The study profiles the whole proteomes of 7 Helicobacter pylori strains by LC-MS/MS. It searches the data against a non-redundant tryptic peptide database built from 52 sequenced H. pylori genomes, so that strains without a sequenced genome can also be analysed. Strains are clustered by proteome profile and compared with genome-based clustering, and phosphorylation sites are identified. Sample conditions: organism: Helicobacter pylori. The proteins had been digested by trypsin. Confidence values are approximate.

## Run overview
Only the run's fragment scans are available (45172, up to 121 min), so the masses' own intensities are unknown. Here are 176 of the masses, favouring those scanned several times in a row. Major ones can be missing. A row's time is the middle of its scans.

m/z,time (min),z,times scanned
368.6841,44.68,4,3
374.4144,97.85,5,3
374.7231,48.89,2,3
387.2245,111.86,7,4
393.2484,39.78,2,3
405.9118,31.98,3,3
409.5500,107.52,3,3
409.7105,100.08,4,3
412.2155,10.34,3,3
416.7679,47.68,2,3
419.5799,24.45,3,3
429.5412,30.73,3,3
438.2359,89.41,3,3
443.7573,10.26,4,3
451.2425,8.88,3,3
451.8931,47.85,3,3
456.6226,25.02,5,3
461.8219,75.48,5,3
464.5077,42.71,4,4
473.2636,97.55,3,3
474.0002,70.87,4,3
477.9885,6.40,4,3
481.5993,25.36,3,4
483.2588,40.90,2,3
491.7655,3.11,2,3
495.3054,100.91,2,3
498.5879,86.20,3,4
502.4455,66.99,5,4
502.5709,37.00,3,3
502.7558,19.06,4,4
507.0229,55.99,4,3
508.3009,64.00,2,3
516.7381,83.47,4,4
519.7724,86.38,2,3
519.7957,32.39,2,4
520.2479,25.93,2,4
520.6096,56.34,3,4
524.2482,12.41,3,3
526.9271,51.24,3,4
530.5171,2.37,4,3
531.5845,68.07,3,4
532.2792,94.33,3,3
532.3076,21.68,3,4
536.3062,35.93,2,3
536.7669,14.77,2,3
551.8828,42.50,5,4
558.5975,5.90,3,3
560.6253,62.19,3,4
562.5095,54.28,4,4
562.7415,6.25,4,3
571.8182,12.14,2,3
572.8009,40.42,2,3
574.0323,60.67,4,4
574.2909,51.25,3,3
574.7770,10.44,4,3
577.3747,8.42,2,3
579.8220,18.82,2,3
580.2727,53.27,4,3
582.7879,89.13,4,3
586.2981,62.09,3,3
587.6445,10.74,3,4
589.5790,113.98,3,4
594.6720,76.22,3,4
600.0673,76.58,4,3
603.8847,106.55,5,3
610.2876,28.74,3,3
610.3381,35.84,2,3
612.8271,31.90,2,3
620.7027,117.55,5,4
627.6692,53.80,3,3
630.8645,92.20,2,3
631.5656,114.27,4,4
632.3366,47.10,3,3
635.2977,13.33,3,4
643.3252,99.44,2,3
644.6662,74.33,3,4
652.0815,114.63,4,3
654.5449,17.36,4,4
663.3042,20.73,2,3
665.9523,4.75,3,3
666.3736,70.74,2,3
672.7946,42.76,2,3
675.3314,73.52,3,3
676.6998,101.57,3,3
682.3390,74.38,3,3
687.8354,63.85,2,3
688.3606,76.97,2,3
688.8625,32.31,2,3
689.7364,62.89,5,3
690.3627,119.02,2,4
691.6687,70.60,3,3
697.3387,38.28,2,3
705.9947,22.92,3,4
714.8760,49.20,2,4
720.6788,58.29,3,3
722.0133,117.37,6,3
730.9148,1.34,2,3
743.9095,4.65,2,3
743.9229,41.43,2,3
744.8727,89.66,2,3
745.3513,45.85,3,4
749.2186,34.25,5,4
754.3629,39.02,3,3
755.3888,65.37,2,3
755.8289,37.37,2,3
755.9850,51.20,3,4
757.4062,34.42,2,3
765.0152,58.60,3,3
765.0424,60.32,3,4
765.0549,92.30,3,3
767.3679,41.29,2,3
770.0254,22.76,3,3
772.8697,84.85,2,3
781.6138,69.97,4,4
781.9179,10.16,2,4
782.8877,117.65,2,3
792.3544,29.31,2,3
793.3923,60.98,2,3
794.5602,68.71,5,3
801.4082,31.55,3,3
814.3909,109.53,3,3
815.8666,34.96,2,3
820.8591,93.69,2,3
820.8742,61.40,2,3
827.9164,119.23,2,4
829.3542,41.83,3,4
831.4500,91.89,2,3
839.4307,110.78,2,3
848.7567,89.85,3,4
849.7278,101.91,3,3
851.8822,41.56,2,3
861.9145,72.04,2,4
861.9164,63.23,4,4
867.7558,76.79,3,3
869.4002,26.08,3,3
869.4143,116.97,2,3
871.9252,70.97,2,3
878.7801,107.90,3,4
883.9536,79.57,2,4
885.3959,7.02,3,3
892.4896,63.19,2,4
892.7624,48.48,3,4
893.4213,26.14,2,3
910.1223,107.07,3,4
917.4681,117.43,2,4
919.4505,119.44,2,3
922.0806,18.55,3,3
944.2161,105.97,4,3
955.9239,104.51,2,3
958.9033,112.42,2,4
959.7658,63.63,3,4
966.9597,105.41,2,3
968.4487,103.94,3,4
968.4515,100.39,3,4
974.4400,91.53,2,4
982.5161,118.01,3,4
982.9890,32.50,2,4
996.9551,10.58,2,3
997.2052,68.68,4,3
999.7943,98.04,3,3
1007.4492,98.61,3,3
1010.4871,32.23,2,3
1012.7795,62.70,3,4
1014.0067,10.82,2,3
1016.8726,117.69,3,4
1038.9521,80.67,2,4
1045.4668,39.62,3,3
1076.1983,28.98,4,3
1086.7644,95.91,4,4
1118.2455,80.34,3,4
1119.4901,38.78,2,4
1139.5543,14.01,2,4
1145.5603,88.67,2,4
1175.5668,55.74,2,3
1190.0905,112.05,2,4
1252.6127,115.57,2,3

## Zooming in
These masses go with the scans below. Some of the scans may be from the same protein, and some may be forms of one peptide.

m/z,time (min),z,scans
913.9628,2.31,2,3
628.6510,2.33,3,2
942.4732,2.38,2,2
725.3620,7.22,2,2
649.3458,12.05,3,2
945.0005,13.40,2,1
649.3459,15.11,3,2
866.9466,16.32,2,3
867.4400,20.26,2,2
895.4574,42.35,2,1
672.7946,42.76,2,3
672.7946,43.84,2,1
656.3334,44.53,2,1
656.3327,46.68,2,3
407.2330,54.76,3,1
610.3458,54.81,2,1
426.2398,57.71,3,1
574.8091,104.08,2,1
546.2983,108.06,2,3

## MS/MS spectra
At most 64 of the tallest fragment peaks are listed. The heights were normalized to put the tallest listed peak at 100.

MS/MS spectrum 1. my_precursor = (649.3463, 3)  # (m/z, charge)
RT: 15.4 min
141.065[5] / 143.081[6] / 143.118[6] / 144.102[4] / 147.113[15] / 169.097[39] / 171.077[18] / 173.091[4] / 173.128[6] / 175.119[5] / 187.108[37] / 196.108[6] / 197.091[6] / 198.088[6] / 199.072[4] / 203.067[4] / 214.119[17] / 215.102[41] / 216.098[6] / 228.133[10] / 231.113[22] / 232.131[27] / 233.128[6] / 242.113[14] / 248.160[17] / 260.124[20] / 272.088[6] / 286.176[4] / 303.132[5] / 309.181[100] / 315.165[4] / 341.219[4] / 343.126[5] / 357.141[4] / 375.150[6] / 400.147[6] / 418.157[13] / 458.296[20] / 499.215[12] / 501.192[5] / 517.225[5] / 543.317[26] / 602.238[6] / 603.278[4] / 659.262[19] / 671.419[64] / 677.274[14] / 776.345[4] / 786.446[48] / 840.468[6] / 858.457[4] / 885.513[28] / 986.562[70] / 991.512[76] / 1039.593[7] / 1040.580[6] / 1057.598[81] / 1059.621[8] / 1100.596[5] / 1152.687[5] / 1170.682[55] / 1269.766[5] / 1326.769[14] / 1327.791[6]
Proposed sequence: [Carbamidomethyl]-TTDSSAGVLATVDGRPITK, probability 75%
From: Putative peptidyl-prolyl cis-trans isomerase HP_0175 (HP_0175, P56112), if the peptide is right
Annotated peaks: 147.113 = y1, 173.091 = internal-AT, 187.108 = internal-VD-CO, 198.088 = internal-SAG-H2O, 203.067 = internal-DS, 215.102 = internal-VD, 216.098 = internal-SAG, 228.133 = internal-AGV, 232.131 = a2, 242.113 = b2-H2O, 248.160 = y2, 260.124 = b2, 286.176 = internal-LAT, 303.132 = internal-SSAG, 315.165 = internal-SAGV, 341.219 = internal-AGVL, 357.141 = b3-H2O, 375.150 = b3, 458.296 = y4, 602.238 = b6-H2O, 659.262 = b7-H2O, 671.419 = y6, 677.274 = b7, 776.345 = b8, 786.446 = y7, 885.513 = y8, 986.562 = y9, 1039.593 = y10-H2O, 1040.580 = y10-NH3, 1057.598 = y10, 1170.682 = y11, 1326.769 = y13

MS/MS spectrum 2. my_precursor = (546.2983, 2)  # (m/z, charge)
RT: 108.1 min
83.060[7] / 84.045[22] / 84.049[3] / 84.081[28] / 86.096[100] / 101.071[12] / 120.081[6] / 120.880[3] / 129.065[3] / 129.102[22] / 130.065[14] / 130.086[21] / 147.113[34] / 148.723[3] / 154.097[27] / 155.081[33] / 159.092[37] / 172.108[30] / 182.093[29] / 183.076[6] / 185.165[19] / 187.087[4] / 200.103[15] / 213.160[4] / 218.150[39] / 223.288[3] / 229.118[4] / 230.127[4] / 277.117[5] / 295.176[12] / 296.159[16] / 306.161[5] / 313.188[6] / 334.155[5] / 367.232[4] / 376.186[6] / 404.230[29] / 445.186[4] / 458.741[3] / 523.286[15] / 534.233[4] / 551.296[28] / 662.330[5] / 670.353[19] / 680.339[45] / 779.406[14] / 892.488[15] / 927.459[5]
Proposed sequence: QALVEFWAK, probability 99%
From: Putative peptidyl-prolyl cis-trans isomerase HP_0175 (HP_0175, P56112) (or a close relative)
Annotated peaks: 84.045 = E-H2O immonium, 84.081 = K-NH3 immonium, 86.096 = L/I immonium, 101.071 = a1, 120.081 = F immonium, 129.102 = y1-H2O, 130.086 = y1-NH3, 147.113 = y1, 159.092 = W immonium, 172.108 = a2, 182.093 = b2-H2O, 183.076 = b2-NH3, 185.165 = internal-LV-CO, 200.103 = b2, 213.160 = internal-LV, 218.150 = y2, 229.118 = internal-VE, 277.117 = internal-EF, 295.176 = b3-H2O, 296.159 = b3-NH3, 306.161 = internal-FW-CO, 313.188 = b3, 334.155 = internal-FW, 376.186 = internal-VEF, 404.230 = y3, 523.286 = b5-H2O, 534.233 = internal-EFWA, 551.296 = y4, 662.330 = y5-H2O, 670.353 = b6-H2O, 680.339 = y5, 779.406 = y6, 892.488 = y7, 927.459 = b8-H2O

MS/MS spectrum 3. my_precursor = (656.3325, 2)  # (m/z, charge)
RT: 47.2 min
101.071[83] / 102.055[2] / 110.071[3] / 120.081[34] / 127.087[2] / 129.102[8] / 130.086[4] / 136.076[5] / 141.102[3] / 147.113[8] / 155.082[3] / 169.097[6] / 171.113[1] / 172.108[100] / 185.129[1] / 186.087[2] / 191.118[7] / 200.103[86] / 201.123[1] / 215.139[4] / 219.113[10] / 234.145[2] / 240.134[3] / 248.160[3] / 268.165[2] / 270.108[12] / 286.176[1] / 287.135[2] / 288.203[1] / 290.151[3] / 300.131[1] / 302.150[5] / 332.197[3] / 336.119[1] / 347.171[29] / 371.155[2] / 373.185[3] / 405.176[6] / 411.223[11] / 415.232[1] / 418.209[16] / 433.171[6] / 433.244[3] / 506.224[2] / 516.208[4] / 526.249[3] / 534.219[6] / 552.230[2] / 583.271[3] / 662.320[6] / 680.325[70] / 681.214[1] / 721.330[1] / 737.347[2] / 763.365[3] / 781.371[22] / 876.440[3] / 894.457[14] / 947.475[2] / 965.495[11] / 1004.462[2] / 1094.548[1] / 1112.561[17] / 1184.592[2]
Proposed sequence: [Carbamidomethyl]-AAFALTPGDYTK, probability 70%
From: Putative peptidyl-prolyl cis-trans isomerase HP_0175 (HP_0175, P56112) (or a close relative), if the peptide is right
Annotated peaks: 101.071 = a1, 120.081 = F immonium, 127.087 = internal-PG-CO, 129.102 = y1-H2O, 130.086 = y1-NH3, 136.076 = Y immonium, 147.113 = y1, 155.082 = internal-PG, 172.108 = a2, 185.129 = internal-AL, 191.118 = internal-AF-CO, 200.103 = b2, 215.139 = internal-LT, 219.113 = internal-AF, 248.160 = y2, 268.165 = internal-ALT-H2O, 270.108 = internal-PGD, 286.176 = internal-ALT, 290.151 = internal-AFA, 332.197 = internal-FAL, 336.119 = internal-GDY, 347.171 = b3, 371.155 = internal-TPGD, 411.223 = y3, 418.209 = b4, 433.171 = internal-PGDY, 433.244 = internal-FALT, 526.249 = y4, 534.219 = internal-PGDYT, 583.271 = y5, 662.320 = y6-H2O, 680.325 = y6, 763.365 = y7-H2O, 781.371 = y7, 876.440 = y8-H2O, 894.457 = y8, 947.475 = y9-H2O, 965.495 = y9, 1094.548 = y10-H2O, 1112.561 = y10

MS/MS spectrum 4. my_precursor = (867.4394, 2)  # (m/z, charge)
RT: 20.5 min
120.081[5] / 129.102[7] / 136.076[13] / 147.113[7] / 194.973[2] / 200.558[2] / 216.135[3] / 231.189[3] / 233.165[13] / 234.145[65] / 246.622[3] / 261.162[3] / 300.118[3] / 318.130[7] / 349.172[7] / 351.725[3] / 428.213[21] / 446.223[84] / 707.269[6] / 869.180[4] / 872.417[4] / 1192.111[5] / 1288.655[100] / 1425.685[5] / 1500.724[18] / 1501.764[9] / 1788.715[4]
Proposed sequence: FIELANRDTIDPN[Deamidated]SK, probability 90%
From: Putative peptidyl-prolyl cis-trans isomerase HP_0175 (HP_0175, P56112) (or a close relative)
Annotated peaks: 120.081 = F immonium, 129.102 = y1-H2O, 147.113 = y1, 216.135 = y2-H2O, 233.165 = a2, 234.145 = y2, 261.162 = b2, 300.118 = internal-PN[Deamidated]S, 349.172 = y3, 428.213 = y4-H2O, 446.223 = y4, 1288.655 = b11, 1500.724 = b13

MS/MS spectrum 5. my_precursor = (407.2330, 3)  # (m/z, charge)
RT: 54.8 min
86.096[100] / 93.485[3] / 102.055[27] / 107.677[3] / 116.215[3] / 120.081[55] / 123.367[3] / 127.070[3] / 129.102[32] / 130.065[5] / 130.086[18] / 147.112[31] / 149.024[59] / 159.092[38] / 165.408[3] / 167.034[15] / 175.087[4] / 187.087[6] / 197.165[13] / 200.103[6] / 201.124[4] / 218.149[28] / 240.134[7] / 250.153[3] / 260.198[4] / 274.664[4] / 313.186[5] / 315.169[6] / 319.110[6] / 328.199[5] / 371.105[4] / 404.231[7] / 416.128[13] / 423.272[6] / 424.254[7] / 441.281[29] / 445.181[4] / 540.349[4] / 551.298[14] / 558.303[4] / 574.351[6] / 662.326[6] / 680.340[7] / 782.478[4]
Relative to scan 2, the neutral mass is about 128.10 Da heavier. Shared peaks include scan 2's y1, y2, y3, y4 and y5. Moved by the same mass: that scan's b2 to 328.199 (b3 here), b3 to 441.281 (b4 here).
Proposed sequence: KQALVEFWAK, probability 99%
From: Putative peptidyl-prolyl cis-trans isomerase HP_0175 (HP_0175, P56112) (or a close relative)
Annotated peaks: 86.096 = L/I immonium, 102.055 = E immonium, 120.081 = b2-H2O++, 129.102 = y1-H2O, 130.086 = y1-NH3, 147.112 = y1, 159.092 = W immonium, 200.103 = internal-QA, 201.124 = y2-NH3, 218.149 = y2, 240.134 = b2-NH3, 313.186 = internal-QAL, 328.199 = b3, 404.231 = y3, 423.272 = b4-H2O, 424.254 = b4-NH3, 441.281 = b4, 540.349 = b5, 551.298 = y4, 662.326 = y5-H2O, 680.340 = y5

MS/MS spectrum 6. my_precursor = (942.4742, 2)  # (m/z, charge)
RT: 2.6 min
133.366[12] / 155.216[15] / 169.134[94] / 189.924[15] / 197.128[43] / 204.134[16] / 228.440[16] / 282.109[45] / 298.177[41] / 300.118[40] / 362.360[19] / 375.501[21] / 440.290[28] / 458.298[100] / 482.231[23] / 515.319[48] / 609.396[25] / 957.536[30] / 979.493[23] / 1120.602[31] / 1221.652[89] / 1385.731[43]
Proposed sequence: DSPVTYTYDQAK[Carbamidomethyl]PTIK, probability 20%; or DSPVTYTYD[Carbamidomethyl]QAKPTIK, probability 15%
Too few site-determining ions to place the modification firmly.
From: a variant or close relative of Putative peptidyl-prolyl cis-trans isomerase HP_0175 (HP_0175, P56112), if the peptide is right
Annotated peaks (top candidate): 169.134 = internal-PV-CO, 197.128 = internal-PV, 282.109 = b3-H2O, 298.177 = internal-PVT, 300.118 = b3, 440.290 = y4-H2O, 458.298 = y4, 482.231 = b5-H2O, 957.536 = y8, 1120.602 = y9, 1221.652 = y10

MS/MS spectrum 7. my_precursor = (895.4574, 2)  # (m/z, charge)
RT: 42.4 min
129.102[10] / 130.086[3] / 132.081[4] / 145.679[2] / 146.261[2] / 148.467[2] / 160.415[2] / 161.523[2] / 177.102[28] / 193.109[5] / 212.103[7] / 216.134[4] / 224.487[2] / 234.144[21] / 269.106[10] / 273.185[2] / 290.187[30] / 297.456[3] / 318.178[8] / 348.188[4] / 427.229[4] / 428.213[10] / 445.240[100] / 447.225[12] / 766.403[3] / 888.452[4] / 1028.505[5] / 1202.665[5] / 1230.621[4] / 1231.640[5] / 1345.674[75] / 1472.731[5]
Proposed sequence: [Carbamidomethyl]-FIELANRDTIDPNSK, probability 40%
From: Putative peptidyl-prolyl cis-trans isomerase HP_0175 (HP_0175, P56112) (or a close relative), if the peptide is right
Annotated peaks: 129.102 = y1-H2O, 130.086 = y1-NH3, 177.102 = a1, 212.103 = internal-PN, 216.134 = y2-H2O, 234.144 = y2, 290.187 = a2, 318.178 = b2, 348.188 = y3, 427.229 = y4-H2O, 428.213 = y4-NH3, 445.240 = y4, 447.225 = b3, 1028.505 = y9-NH3, 1230.621 = y11, 1345.674 = b11, 1472.731 = y13

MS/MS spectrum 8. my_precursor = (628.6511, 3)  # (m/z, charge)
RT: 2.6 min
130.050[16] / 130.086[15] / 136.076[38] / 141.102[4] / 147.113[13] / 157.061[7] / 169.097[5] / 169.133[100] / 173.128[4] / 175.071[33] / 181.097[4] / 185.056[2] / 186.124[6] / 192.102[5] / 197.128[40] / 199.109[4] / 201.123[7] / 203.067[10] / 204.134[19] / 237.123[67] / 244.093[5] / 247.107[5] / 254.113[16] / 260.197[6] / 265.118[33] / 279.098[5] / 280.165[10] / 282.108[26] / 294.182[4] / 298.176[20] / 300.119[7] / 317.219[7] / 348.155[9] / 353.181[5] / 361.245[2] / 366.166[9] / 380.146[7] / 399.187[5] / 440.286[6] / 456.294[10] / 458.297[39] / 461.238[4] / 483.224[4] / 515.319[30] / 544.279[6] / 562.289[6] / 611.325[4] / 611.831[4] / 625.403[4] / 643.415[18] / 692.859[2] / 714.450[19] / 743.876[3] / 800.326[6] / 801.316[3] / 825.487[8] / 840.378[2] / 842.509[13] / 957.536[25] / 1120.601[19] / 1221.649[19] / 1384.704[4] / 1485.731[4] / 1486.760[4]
Proposed sequence: DSPVTYTYDQAK[Carbamidomethyl]PTIK, probability 75%
From: a variant or close relative of Putative peptidyl-prolyl cis-trans isomerase HP_0175 (HP_0175, P56112), if the peptide is right
Annotated peaks: 130.086 = y1-NH3, 136.076 = Y immonium, 147.113 = y1, 169.133 = internal-PV-CO, 173.128 = internal-VT-CO, 175.071 = a2, 181.097 = internal-PT-H2O, 185.056 = b2-H2O, 197.128 = internal-PV, 199.109 = internal-PT, 201.123 = internal-VT, 203.067 = b2, 237.123 = internal-TY-CO, 244.093 = internal-DQ, 247.107 = internal-TY-H2O, 260.197 = y2, 265.118 = internal-TY, 279.098 = internal-YD, 280.165 = internal-PVT-H2O, 282.108 = b3-H2O, 298.176 = internal-PVT, 300.119 = b3, 348.155 = internal-TYT-H2O, 361.245 = y3, 366.166 = internal-TYT, 380.146 = internal-TYD, 399.187 = b4, 440.286 = y4-H2O, 458.297 = y4, 461.238 = internal-PVTY, 562.289 = internal-PVTYT, 611.325 = y10++, 611.831 = y10++ 13C, 625.403 = y5-H2O, 643.415 = y5, 692.859 = y11++, 714.450 = y6, 825.487 = y7-NH3, 842.509 = y7, 957.536 = y8, 1120.601 = y9, 1221.649 = y10, 1384.704 = y11

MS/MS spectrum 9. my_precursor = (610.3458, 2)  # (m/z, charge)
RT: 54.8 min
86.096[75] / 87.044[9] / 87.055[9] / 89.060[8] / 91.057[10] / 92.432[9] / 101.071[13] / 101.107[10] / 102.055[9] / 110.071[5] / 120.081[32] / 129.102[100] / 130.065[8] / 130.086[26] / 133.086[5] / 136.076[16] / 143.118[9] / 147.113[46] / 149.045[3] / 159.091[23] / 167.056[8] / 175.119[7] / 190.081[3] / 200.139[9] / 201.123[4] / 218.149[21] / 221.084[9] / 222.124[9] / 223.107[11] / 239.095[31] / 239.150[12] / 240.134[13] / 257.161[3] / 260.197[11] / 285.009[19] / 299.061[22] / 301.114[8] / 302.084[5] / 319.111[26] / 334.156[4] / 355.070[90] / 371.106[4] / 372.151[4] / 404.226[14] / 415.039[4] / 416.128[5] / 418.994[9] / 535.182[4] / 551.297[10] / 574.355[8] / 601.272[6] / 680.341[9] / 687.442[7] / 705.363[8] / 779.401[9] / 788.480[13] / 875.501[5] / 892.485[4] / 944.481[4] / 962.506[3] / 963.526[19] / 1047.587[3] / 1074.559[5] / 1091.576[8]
Same neutral mass as scan 5, at another charge and at about the same time. The peaks in common include scan 5's y1, y2, y3, y4 and y5.
Proposed sequence: KQALVEFWAK, probability 99%
From: Putative peptidyl-prolyl cis-trans isomerase HP_0175 (HP_0175, P56112) (or a close relative)
Annotated peaks: 86.096 = L/I immonium, 101.071 = Q immonium, 101.107 = a1, 102.055 = E immonium, 120.081 = F immonium, 129.102 = y1-H2O, 130.086 = y1-NH3, 147.113 = y1, 159.091 = W immonium, 200.139 = y2-H2O, 201.123 = y2-NH3, 218.149 = y2, 239.150 = b2-H2O, 240.134 = b2-NH3, 257.161 = b2, 404.226 = y3, 551.297 = y4, 680.341 = y5, 779.401 = y6, 892.485 = y7, 963.526 = y8, 1074.559 = y9-NH3, 1091.576 = y9

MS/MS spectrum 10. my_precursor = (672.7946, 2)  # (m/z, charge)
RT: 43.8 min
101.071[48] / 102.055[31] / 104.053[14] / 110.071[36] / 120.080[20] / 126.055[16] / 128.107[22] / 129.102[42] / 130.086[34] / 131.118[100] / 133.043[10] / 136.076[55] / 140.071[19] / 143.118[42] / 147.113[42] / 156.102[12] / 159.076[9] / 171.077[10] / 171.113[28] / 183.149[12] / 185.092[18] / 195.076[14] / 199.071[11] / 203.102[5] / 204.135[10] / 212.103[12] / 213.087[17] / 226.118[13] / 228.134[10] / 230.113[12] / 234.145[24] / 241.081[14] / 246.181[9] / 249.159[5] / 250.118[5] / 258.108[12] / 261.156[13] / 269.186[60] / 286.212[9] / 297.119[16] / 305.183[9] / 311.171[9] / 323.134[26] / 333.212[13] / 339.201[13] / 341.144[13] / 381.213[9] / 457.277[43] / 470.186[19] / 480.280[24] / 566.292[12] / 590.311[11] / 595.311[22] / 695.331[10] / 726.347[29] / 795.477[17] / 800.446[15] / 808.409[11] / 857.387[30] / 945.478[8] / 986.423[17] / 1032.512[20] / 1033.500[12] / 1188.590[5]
Proposed sequence: ETQEMMDFSVK, probability 99%
From: Zinc-dependent alcohol dehydrogenase (adhC2, A0A377ITW0)
Annotated peaks: 101.071 = Q immonium, 102.055 = a1, 104.053 = M immonium, 120.080 = F immonium, 129.102 = y1-H2O, 130.086 = y1-NH3, 147.113 = y1, 203.102 = a2, 213.087 = b2-H2O, 246.181 = y2, 333.212 = y3, 341.144 = b3-H2O, 470.186 = b4-H2O, 480.280 = y4, 595.311 = y5, 726.347 = y6, 857.387 = y7, 986.423 = y8

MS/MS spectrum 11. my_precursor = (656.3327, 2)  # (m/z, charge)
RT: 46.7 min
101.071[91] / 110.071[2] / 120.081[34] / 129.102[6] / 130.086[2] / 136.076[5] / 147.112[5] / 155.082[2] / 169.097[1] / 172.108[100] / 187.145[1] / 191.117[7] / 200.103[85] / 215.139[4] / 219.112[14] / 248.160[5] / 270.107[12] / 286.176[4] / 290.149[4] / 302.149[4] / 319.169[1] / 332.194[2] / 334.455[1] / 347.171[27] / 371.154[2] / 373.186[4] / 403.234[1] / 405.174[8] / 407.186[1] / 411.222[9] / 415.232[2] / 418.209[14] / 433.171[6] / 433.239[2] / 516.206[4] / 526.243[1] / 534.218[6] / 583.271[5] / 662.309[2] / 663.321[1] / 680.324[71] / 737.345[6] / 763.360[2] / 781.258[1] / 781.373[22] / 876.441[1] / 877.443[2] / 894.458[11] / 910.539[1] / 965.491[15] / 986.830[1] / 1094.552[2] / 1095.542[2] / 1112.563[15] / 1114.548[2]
Proposed sequence: [Carbamidomethyl]-AAFALTPGDYTK, probability 70%
From: Putative peptidyl-prolyl cis-trans isomerase HP_0175 (HP_0175, P56112) (or a close relative), if the peptide is right
Annotated peaks: 101.071 = a1, 120.081 = F immonium, 129.102 = y1-H2O, 130.086 = y1-NH3, 136.076 = Y immonium, 147.112 = y1, 155.082 = internal-PG, 172.108 = a2, 187.145 = internal-LT-CO, 191.117 = internal-AF-CO, 200.103 = b2, 215.139 = internal-LT, 219.112 = internal-AF, 248.160 = y2, 270.107 = internal-PGD, 286.176 = internal-ALT, 290.149 = internal-AFA, 332.194 = internal-FAL, 347.171 = b3, 371.154 = internal-TPGD, 403.234 = internal-AFAL, 411.222 = y3, 418.209 = b4, 433.171 = internal-PGDY, 534.218 = internal-PGDYT, 583.271 = y5, 662.309 = y6-H2O, 680.324 = y6, 763.360 = y7-H2O, 781.373 = y7, 876.441 = y8-H2O, 894.458 = y8, 965.491 = y9, 1094.552 = y10-H2O, 1095.542 = y10-NH3, 1112.563 = y10

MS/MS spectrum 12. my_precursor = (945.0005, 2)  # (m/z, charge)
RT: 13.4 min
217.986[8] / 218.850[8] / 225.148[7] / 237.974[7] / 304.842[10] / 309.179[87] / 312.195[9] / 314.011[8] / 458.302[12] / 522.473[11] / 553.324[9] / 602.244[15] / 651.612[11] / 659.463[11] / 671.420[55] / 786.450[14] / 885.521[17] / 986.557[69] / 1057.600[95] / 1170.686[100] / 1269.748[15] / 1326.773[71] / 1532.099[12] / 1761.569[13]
Proposed sequence: TTDSSAGVLATVDGRPITK, probability 99%
From: Putative peptidyl-prolyl cis-trans isomerase HP_0175 (HP_0175, P56112)
Annotated peaks: 458.302 = y4, 602.244 = b7-H2O, 671.420 = y6, 786.450 = y7, 885.521 = y8, 986.557 = y9, 1057.600 = y10, 1170.686 = y11, 1269.748 = y12, 1326.773 = y13

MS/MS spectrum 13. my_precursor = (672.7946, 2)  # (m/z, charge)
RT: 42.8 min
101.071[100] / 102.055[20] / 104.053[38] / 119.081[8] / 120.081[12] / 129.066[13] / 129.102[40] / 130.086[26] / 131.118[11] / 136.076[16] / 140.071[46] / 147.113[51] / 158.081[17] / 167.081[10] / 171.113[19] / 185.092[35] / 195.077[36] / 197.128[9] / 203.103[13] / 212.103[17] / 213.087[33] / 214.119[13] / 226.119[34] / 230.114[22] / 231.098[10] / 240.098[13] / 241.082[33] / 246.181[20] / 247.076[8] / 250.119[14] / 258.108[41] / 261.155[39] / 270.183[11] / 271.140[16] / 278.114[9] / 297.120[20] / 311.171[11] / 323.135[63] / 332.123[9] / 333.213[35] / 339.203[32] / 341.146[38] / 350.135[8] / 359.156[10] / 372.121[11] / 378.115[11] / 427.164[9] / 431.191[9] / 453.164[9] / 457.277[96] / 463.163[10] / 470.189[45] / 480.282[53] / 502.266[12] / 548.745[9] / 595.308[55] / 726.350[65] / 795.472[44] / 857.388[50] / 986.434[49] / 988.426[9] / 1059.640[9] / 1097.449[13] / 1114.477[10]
The same precursor as scan 10. Shared peaks include that scan's y1, y2, y3, y4, y5, y6, y7 and y8.
Proposed sequence: ETQEMMDFSVK, probability 99%
From: Zinc-dependent alcohol dehydrogenase (adhC2, A0A377ITW0)
Annotated peaks: 101.071 = Q immonium, 102.055 = a1, 104.053 = M immonium, 120.081 = F immonium, 129.102 = y1-H2O, 130.086 = y1-NH3, 147.113 = y1, 203.103 = a2, 213.087 = b2-H2O, 231.098 = b2, 246.181 = y2, 332.123 = internal-DFS-H2O, 333.213 = y3, 341.146 = b3-H2O, 350.135 = internal-DFS, 359.156 = b3, 378.115 = internal-MMD, 470.189 = b4-H2O, 480.282 = y4, 548.745 = y9-H2O++, 595.308 = y5, 726.350 = y6, 857.388 = y7, 986.434 = y8

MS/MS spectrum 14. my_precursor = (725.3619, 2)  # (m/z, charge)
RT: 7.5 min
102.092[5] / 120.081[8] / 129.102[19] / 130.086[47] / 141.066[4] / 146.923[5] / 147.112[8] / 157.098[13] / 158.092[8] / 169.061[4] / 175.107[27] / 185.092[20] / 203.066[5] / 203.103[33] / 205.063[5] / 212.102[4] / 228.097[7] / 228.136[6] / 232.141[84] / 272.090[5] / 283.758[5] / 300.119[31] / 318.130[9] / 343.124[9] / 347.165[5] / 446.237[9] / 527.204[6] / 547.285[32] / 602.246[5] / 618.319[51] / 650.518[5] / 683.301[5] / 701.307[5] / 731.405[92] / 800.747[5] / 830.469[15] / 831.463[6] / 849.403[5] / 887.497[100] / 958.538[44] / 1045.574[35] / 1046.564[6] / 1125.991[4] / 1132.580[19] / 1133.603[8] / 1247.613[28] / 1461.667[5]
Relative to scan 12, the neutral mass is about 439.28 Da lighter. Moved by the same mass: scan 12's y6 to 232.141 (y2 here), y7 to 347.165 (y3 here), y8 to 446.237 (y4 here), y9 to 547.285 (y5 here), y10 to 618.319 (y6 here).
Proposed sequence: TTDSSAGVLATVDGR, probability 99%
From: Putative peptidyl-prolyl cis-trans isomerase HP_0175 (HP_0175, P56112)
Annotated peaks: 129.102 = internal-GV-CO, 157.098 = internal-GV, 158.092 = y1-NH3, 175.107 = a2, 185.092 = b2-H2O, 203.066 = internal-DS, 203.103 = b2, 228.136 = internal-AGV, 232.141 = y2, 300.119 = b3-H2O, 318.130 = b3, 347.165 = y3, 446.237 = y4, 547.285 = y5, 602.246 = b7-H2O, 618.319 = y6, 701.307 = b8-H2O, 731.405 = y7, 830.469 = y8, 887.497 = y9, 958.538 = y10, 1045.574 = y11, 1132.580 = y12, 1247.613 = y13

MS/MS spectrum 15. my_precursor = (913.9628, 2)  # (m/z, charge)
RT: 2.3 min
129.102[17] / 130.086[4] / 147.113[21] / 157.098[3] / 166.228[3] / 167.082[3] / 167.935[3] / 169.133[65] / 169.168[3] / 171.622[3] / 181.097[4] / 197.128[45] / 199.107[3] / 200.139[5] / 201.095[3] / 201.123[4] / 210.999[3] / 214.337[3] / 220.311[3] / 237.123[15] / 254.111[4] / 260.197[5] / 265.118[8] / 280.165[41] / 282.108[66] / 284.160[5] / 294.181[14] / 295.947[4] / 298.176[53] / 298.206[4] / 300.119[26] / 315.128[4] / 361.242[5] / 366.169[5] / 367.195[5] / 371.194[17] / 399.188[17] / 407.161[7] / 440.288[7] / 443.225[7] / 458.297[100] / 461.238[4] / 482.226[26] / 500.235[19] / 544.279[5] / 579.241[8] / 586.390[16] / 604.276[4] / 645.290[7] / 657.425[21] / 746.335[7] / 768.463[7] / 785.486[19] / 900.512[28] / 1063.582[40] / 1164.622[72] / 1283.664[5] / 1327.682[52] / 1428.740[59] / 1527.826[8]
Proposed sequence: DSPVTYTYDQAKPTIK, probability 99%
From: a variant or close relative of Putative peptidyl-prolyl cis-trans isomerase HP_0175 (HP_0175, P56112)
Annotated peaks: 129.102 = y1-H2O, 130.086 = y1-NH3, 147.113 = y1, 169.133 = internal-PV-CO, 181.097 = internal-PT-H2O, 197.128 = internal-PV, 199.107 = internal-PT, 200.139 = internal-AK, 201.123 = internal-VT, 237.123 = internal-TY-CO, 260.197 = y2, 265.118 = internal-TY, 280.165 = internal-PVT-H2O, 282.108 = b3-H2O, 284.160 = internal-SPV, 298.176 = internal-PVT, 300.119 = b3, 315.128 = internal-DQA, 361.242 = y3, 371.194 = a4, 399.188 = b4, 440.288 = y4-H2O, 443.225 = internal-DQAK, 458.297 = y4, 461.238 = internal-PVTY, 482.226 = b5-H2O, 500.235 = b5, 586.390 = y5, 645.290 = b6-H2O, 657.425 = y6, 746.335 = b7-H2O, 768.463 = y7-NH3, 785.486 = y7, 900.512 = y8, 1063.582 = y9, 1164.622 = y10, 1327.682 = y11, 1428.740 = y12

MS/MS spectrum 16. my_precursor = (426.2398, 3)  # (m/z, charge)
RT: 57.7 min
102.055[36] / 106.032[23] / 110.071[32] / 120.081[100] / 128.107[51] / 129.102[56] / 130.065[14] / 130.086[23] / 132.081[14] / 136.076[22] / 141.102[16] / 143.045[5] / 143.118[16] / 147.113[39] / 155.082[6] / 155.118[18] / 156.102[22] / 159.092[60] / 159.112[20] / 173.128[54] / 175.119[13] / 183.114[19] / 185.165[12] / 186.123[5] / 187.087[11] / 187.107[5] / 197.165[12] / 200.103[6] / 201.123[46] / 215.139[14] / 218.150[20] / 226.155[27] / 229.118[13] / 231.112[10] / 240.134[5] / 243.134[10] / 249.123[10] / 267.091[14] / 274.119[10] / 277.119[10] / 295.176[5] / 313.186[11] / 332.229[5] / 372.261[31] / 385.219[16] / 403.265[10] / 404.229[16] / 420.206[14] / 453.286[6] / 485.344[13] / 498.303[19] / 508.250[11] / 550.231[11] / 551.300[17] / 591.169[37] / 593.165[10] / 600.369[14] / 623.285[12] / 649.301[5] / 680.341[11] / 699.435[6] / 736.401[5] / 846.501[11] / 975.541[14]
Relative to scan 5, the neutral mass is about 57.02 Da heavier. Recurring here: scan 5's y1, y2, y3, y4 and y5. Shifted by that mass: scan 5's b3 to 385.219, b4 to 498.303.
Proposed sequence: [Carbamidomethyl]-KQALVEFWAK, probability 55%; or K[Carbamidomethyl]QALVEFWAK, probability 25%
Too few site-determining ions to place the modification firmly.
From: Putative peptidyl-prolyl cis-trans isomerase HP_0175 (HP_0175, P56112) (or a close relative), if the peptide is right
Annotated peaks (top candidate): 102.055 = E immonium, 120.081 = F immonium, 129.102 = y1-H2O, 130.086 = y1-NH3, 147.113 = y1, 159.092 = W immonium, 186.123 = b1, 201.123 = y2-NH3, 218.150 = y2, 313.186 = internal-QAL, 385.219 = b3, 404.229 = y3, 498.303 = b4, 551.300 = y4, 680.341 = y5

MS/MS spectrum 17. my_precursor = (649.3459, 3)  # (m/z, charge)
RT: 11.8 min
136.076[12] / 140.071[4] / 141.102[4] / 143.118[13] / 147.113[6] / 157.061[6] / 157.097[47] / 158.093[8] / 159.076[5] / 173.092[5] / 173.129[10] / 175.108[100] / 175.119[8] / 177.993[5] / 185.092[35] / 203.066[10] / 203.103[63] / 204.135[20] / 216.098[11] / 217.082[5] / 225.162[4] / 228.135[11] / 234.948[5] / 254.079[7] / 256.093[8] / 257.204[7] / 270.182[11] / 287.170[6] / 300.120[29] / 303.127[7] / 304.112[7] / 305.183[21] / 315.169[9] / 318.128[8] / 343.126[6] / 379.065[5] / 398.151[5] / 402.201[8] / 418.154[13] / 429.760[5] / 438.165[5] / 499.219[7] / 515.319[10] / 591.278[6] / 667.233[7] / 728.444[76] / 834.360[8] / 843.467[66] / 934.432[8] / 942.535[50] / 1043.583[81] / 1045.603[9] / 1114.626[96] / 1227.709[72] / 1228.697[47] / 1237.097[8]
Proposed sequence: none found

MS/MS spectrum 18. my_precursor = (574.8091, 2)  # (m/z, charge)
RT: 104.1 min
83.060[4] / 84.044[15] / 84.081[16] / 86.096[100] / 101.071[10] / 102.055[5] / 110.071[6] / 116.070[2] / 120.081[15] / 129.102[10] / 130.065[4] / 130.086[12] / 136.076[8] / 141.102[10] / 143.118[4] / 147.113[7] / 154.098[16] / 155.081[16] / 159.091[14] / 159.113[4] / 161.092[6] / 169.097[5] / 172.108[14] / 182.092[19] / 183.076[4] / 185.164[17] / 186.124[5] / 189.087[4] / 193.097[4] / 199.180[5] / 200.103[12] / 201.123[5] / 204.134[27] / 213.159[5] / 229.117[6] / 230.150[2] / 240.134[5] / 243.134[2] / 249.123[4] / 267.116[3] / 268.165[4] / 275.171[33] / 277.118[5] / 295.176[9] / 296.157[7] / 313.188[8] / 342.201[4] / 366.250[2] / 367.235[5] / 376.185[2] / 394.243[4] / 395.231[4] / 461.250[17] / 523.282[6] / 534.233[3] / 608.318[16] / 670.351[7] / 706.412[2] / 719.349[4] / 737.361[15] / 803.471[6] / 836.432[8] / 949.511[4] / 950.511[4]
Proposed sequence: not identified

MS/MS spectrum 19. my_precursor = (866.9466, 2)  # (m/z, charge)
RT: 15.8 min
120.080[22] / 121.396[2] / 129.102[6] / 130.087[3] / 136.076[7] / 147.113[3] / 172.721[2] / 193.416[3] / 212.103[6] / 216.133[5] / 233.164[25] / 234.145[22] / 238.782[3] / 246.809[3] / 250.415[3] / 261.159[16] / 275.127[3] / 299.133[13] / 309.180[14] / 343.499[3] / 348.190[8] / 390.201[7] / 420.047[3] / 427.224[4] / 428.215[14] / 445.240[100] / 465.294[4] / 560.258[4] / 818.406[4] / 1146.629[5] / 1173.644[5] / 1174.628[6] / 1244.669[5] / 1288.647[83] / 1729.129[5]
Against scan 4, this peptide measures about 0.99 Da lighter. Shared peaks include scan 4's b2, b11, y1 and y2. Moved by the same mass: scan 4's y3 to 348.190, y4 to 445.240.
Proposed sequence: FIELANRDTIDPNSK, probability 99%
From: Putative peptidyl-prolyl cis-trans isomerase HP_0175 (HP_0175, P56112) (or a close relative)
Annotated peaks: 120.080 = F immonium, 129.102 = y1-H2O, 130.087 = y1-NH3, 147.113 = y1, 212.103 = internal-PN, 216.133 = y2-H2O, 233.164 = a2, 234.145 = y2, 261.159 = b2, 299.133 = internal-PNS, 348.190 = y3, 390.201 = b3, 427.224 = y4-H2O, 428.215 = y4-NH3, 445.240 = y4, 1288.647 = b11

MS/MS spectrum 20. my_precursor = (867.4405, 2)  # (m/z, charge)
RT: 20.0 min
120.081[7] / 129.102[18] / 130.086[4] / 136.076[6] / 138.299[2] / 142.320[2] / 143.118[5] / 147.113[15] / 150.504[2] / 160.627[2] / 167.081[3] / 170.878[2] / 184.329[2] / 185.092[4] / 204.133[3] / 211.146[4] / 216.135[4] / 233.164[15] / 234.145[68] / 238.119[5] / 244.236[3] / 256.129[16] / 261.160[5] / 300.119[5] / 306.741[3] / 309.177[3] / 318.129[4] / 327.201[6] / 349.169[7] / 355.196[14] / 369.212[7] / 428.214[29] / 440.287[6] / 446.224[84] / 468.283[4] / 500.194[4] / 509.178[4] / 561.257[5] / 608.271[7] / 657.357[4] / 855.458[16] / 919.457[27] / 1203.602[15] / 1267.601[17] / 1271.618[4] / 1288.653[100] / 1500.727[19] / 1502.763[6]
The same precursor as scan 4. Recurring here: scan 4's b2, b11, b13, y1, y2, y3 and y4.
Proposed sequence: FIELANRDTIDPN[Deamidated]SK, probability 90%
From: Putative peptidyl-prolyl cis-trans isomerase HP_0175 (HP_0175, P56112) (or a close relative)
Annotated peaks: 120.081 = F immonium, 129.102 = y1-H2O, 130.086 = y1-NH3, 147.113 = y1, 216.135 = y2-H2O, 233.164 = a2, 234.145 = y2, 261.160 = b2, 300.119 = internal-PN[Deamidated]S, 349.169 = y3, 428.214 = y4-H2O, 446.224 = y4, 561.257 = y5, 1271.618 = b11-NH3, 1288.653 = b11, 1500.727 = b13

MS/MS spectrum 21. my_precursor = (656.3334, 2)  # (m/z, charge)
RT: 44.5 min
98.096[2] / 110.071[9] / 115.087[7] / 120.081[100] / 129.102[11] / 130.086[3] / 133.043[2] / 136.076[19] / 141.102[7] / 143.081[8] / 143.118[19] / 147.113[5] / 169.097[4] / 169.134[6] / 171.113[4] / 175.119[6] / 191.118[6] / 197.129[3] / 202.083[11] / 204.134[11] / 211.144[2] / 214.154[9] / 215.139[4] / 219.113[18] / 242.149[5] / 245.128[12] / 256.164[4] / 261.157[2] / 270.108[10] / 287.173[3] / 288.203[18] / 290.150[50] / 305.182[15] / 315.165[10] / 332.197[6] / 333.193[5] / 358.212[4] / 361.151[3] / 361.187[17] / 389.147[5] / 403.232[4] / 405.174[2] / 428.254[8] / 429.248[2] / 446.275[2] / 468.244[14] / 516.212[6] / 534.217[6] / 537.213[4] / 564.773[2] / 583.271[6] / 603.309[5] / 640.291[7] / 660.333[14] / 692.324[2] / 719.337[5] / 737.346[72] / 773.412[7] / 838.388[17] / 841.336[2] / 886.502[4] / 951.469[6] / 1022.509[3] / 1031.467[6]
Proposed sequence: not identified

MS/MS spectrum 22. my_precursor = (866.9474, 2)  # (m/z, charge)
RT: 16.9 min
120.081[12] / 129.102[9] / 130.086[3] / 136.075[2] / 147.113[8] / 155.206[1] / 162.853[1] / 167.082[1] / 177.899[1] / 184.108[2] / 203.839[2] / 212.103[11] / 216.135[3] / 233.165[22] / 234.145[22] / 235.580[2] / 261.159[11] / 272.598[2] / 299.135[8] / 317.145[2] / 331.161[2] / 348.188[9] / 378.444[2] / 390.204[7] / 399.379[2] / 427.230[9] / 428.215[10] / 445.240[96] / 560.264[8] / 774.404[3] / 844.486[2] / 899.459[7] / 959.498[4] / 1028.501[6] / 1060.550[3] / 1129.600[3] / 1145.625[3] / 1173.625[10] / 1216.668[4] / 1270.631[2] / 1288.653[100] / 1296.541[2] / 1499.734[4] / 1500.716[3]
The same precursor as scan 19. Recurring here: that scan's b2, b3, b11, y1, y2, y3 and y4.
Proposed sequence: FIELANRDTIDPNSK, probability 99%
From: Putative peptidyl-prolyl cis-trans isomerase HP_0175 (HP_0175, P56112) (or a close relative)
Annotated peaks: 120.081 = F immonium, 129.102 = y1-H2O, 130.086 = y1-NH3, 147.113 = y1, 184.108 = internal-PN-CO, 212.103 = internal-PN, 216.135 = y2-H2O, 233.165 = a2, 234.145 = y2, 261.159 = b2, 299.135 = internal-PNS, 331.161 = y3-NH3, 348.188 = y3, 390.204 = b3, 427.230 = y4-H2O, 428.215 = y4-NH3, 445.240 = y4, 560.264 = y5, 774.404 = y7, 959.498 = b8, 1028.501 = y9-NH3, 1060.550 = b9, 1145.625 = a10, 1173.625 = b10, 1270.631 = b11-H2O, 1288.653 = b11

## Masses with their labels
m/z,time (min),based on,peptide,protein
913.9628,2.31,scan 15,DSPVTYTYDQAKPTIK,a variant or close relative of HP_0175
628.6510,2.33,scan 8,DSPVTYTYDQAK[Carbamidomethyl]PTIK (uncertain),"a variant or close relative of HP_0175, if the peptide is right"
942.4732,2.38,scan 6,DSPVTYTYDQAK[Carbamidomethyl]PTIK (only a guess),"a variant or close relative of HP_0175, if the peptide is right"
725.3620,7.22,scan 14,TTDSSAGVLATVDGR,HP_0175
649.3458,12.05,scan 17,unlabelled,-
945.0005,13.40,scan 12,TTDSSAGVLATVDGRPITK,HP_0175
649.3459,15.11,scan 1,[Carbamidomethyl]-TTDSSAGVLATVDGRPITK (uncertain),"HP_0175, if the peptide is right"
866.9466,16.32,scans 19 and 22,FIELANRDTIDPNSK,HP_0175 (or a close relative)
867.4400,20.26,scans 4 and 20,FIELANRDTIDPN[Deamidated]SK,HP_0175 (or a close relative)
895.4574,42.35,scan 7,[Carbamidomethyl]-FIELANRDTIDPNSK (only a guess),"HP_0175 (or a close relative), if the peptide is right"
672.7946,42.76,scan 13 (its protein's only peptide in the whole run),ETQEMMDFSVK,adhC2 (rests on one peptide)
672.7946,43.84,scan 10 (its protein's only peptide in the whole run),ETQEMMDFSVK,adhC2 (rests on one peptide)
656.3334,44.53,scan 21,unlabelled,-
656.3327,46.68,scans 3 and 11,[Carbamidomethyl]-AAFALTPGDYTK (uncertain),"HP_0175 (or a close relative), if the peptide is right"
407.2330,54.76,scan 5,KQALVEFWAK,HP_0175 (or a close relative)
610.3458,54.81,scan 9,KQALVEFWAK,HP_0175 (or a close relative)
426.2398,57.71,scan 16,[Carbamidomethyl]-KQALVEFWAK (uncertain),"HP_0175 (or a close relative), if the peptide is right"
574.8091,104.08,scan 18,unlabelled,-
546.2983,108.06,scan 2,QALVEFWAK,HP_0175 (or a close relative)

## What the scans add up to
- Scans 2, 4, 5, 9, 12, 14, 15, 19, 20 and 22: 6 peptides of Putative peptidyl-prolyl cis-trans isomerase HP_0175 (HP_0175, P56112) or of its close relatives. Scans 1, 3, 6, 7, 8, 11 and 16 may belong here too.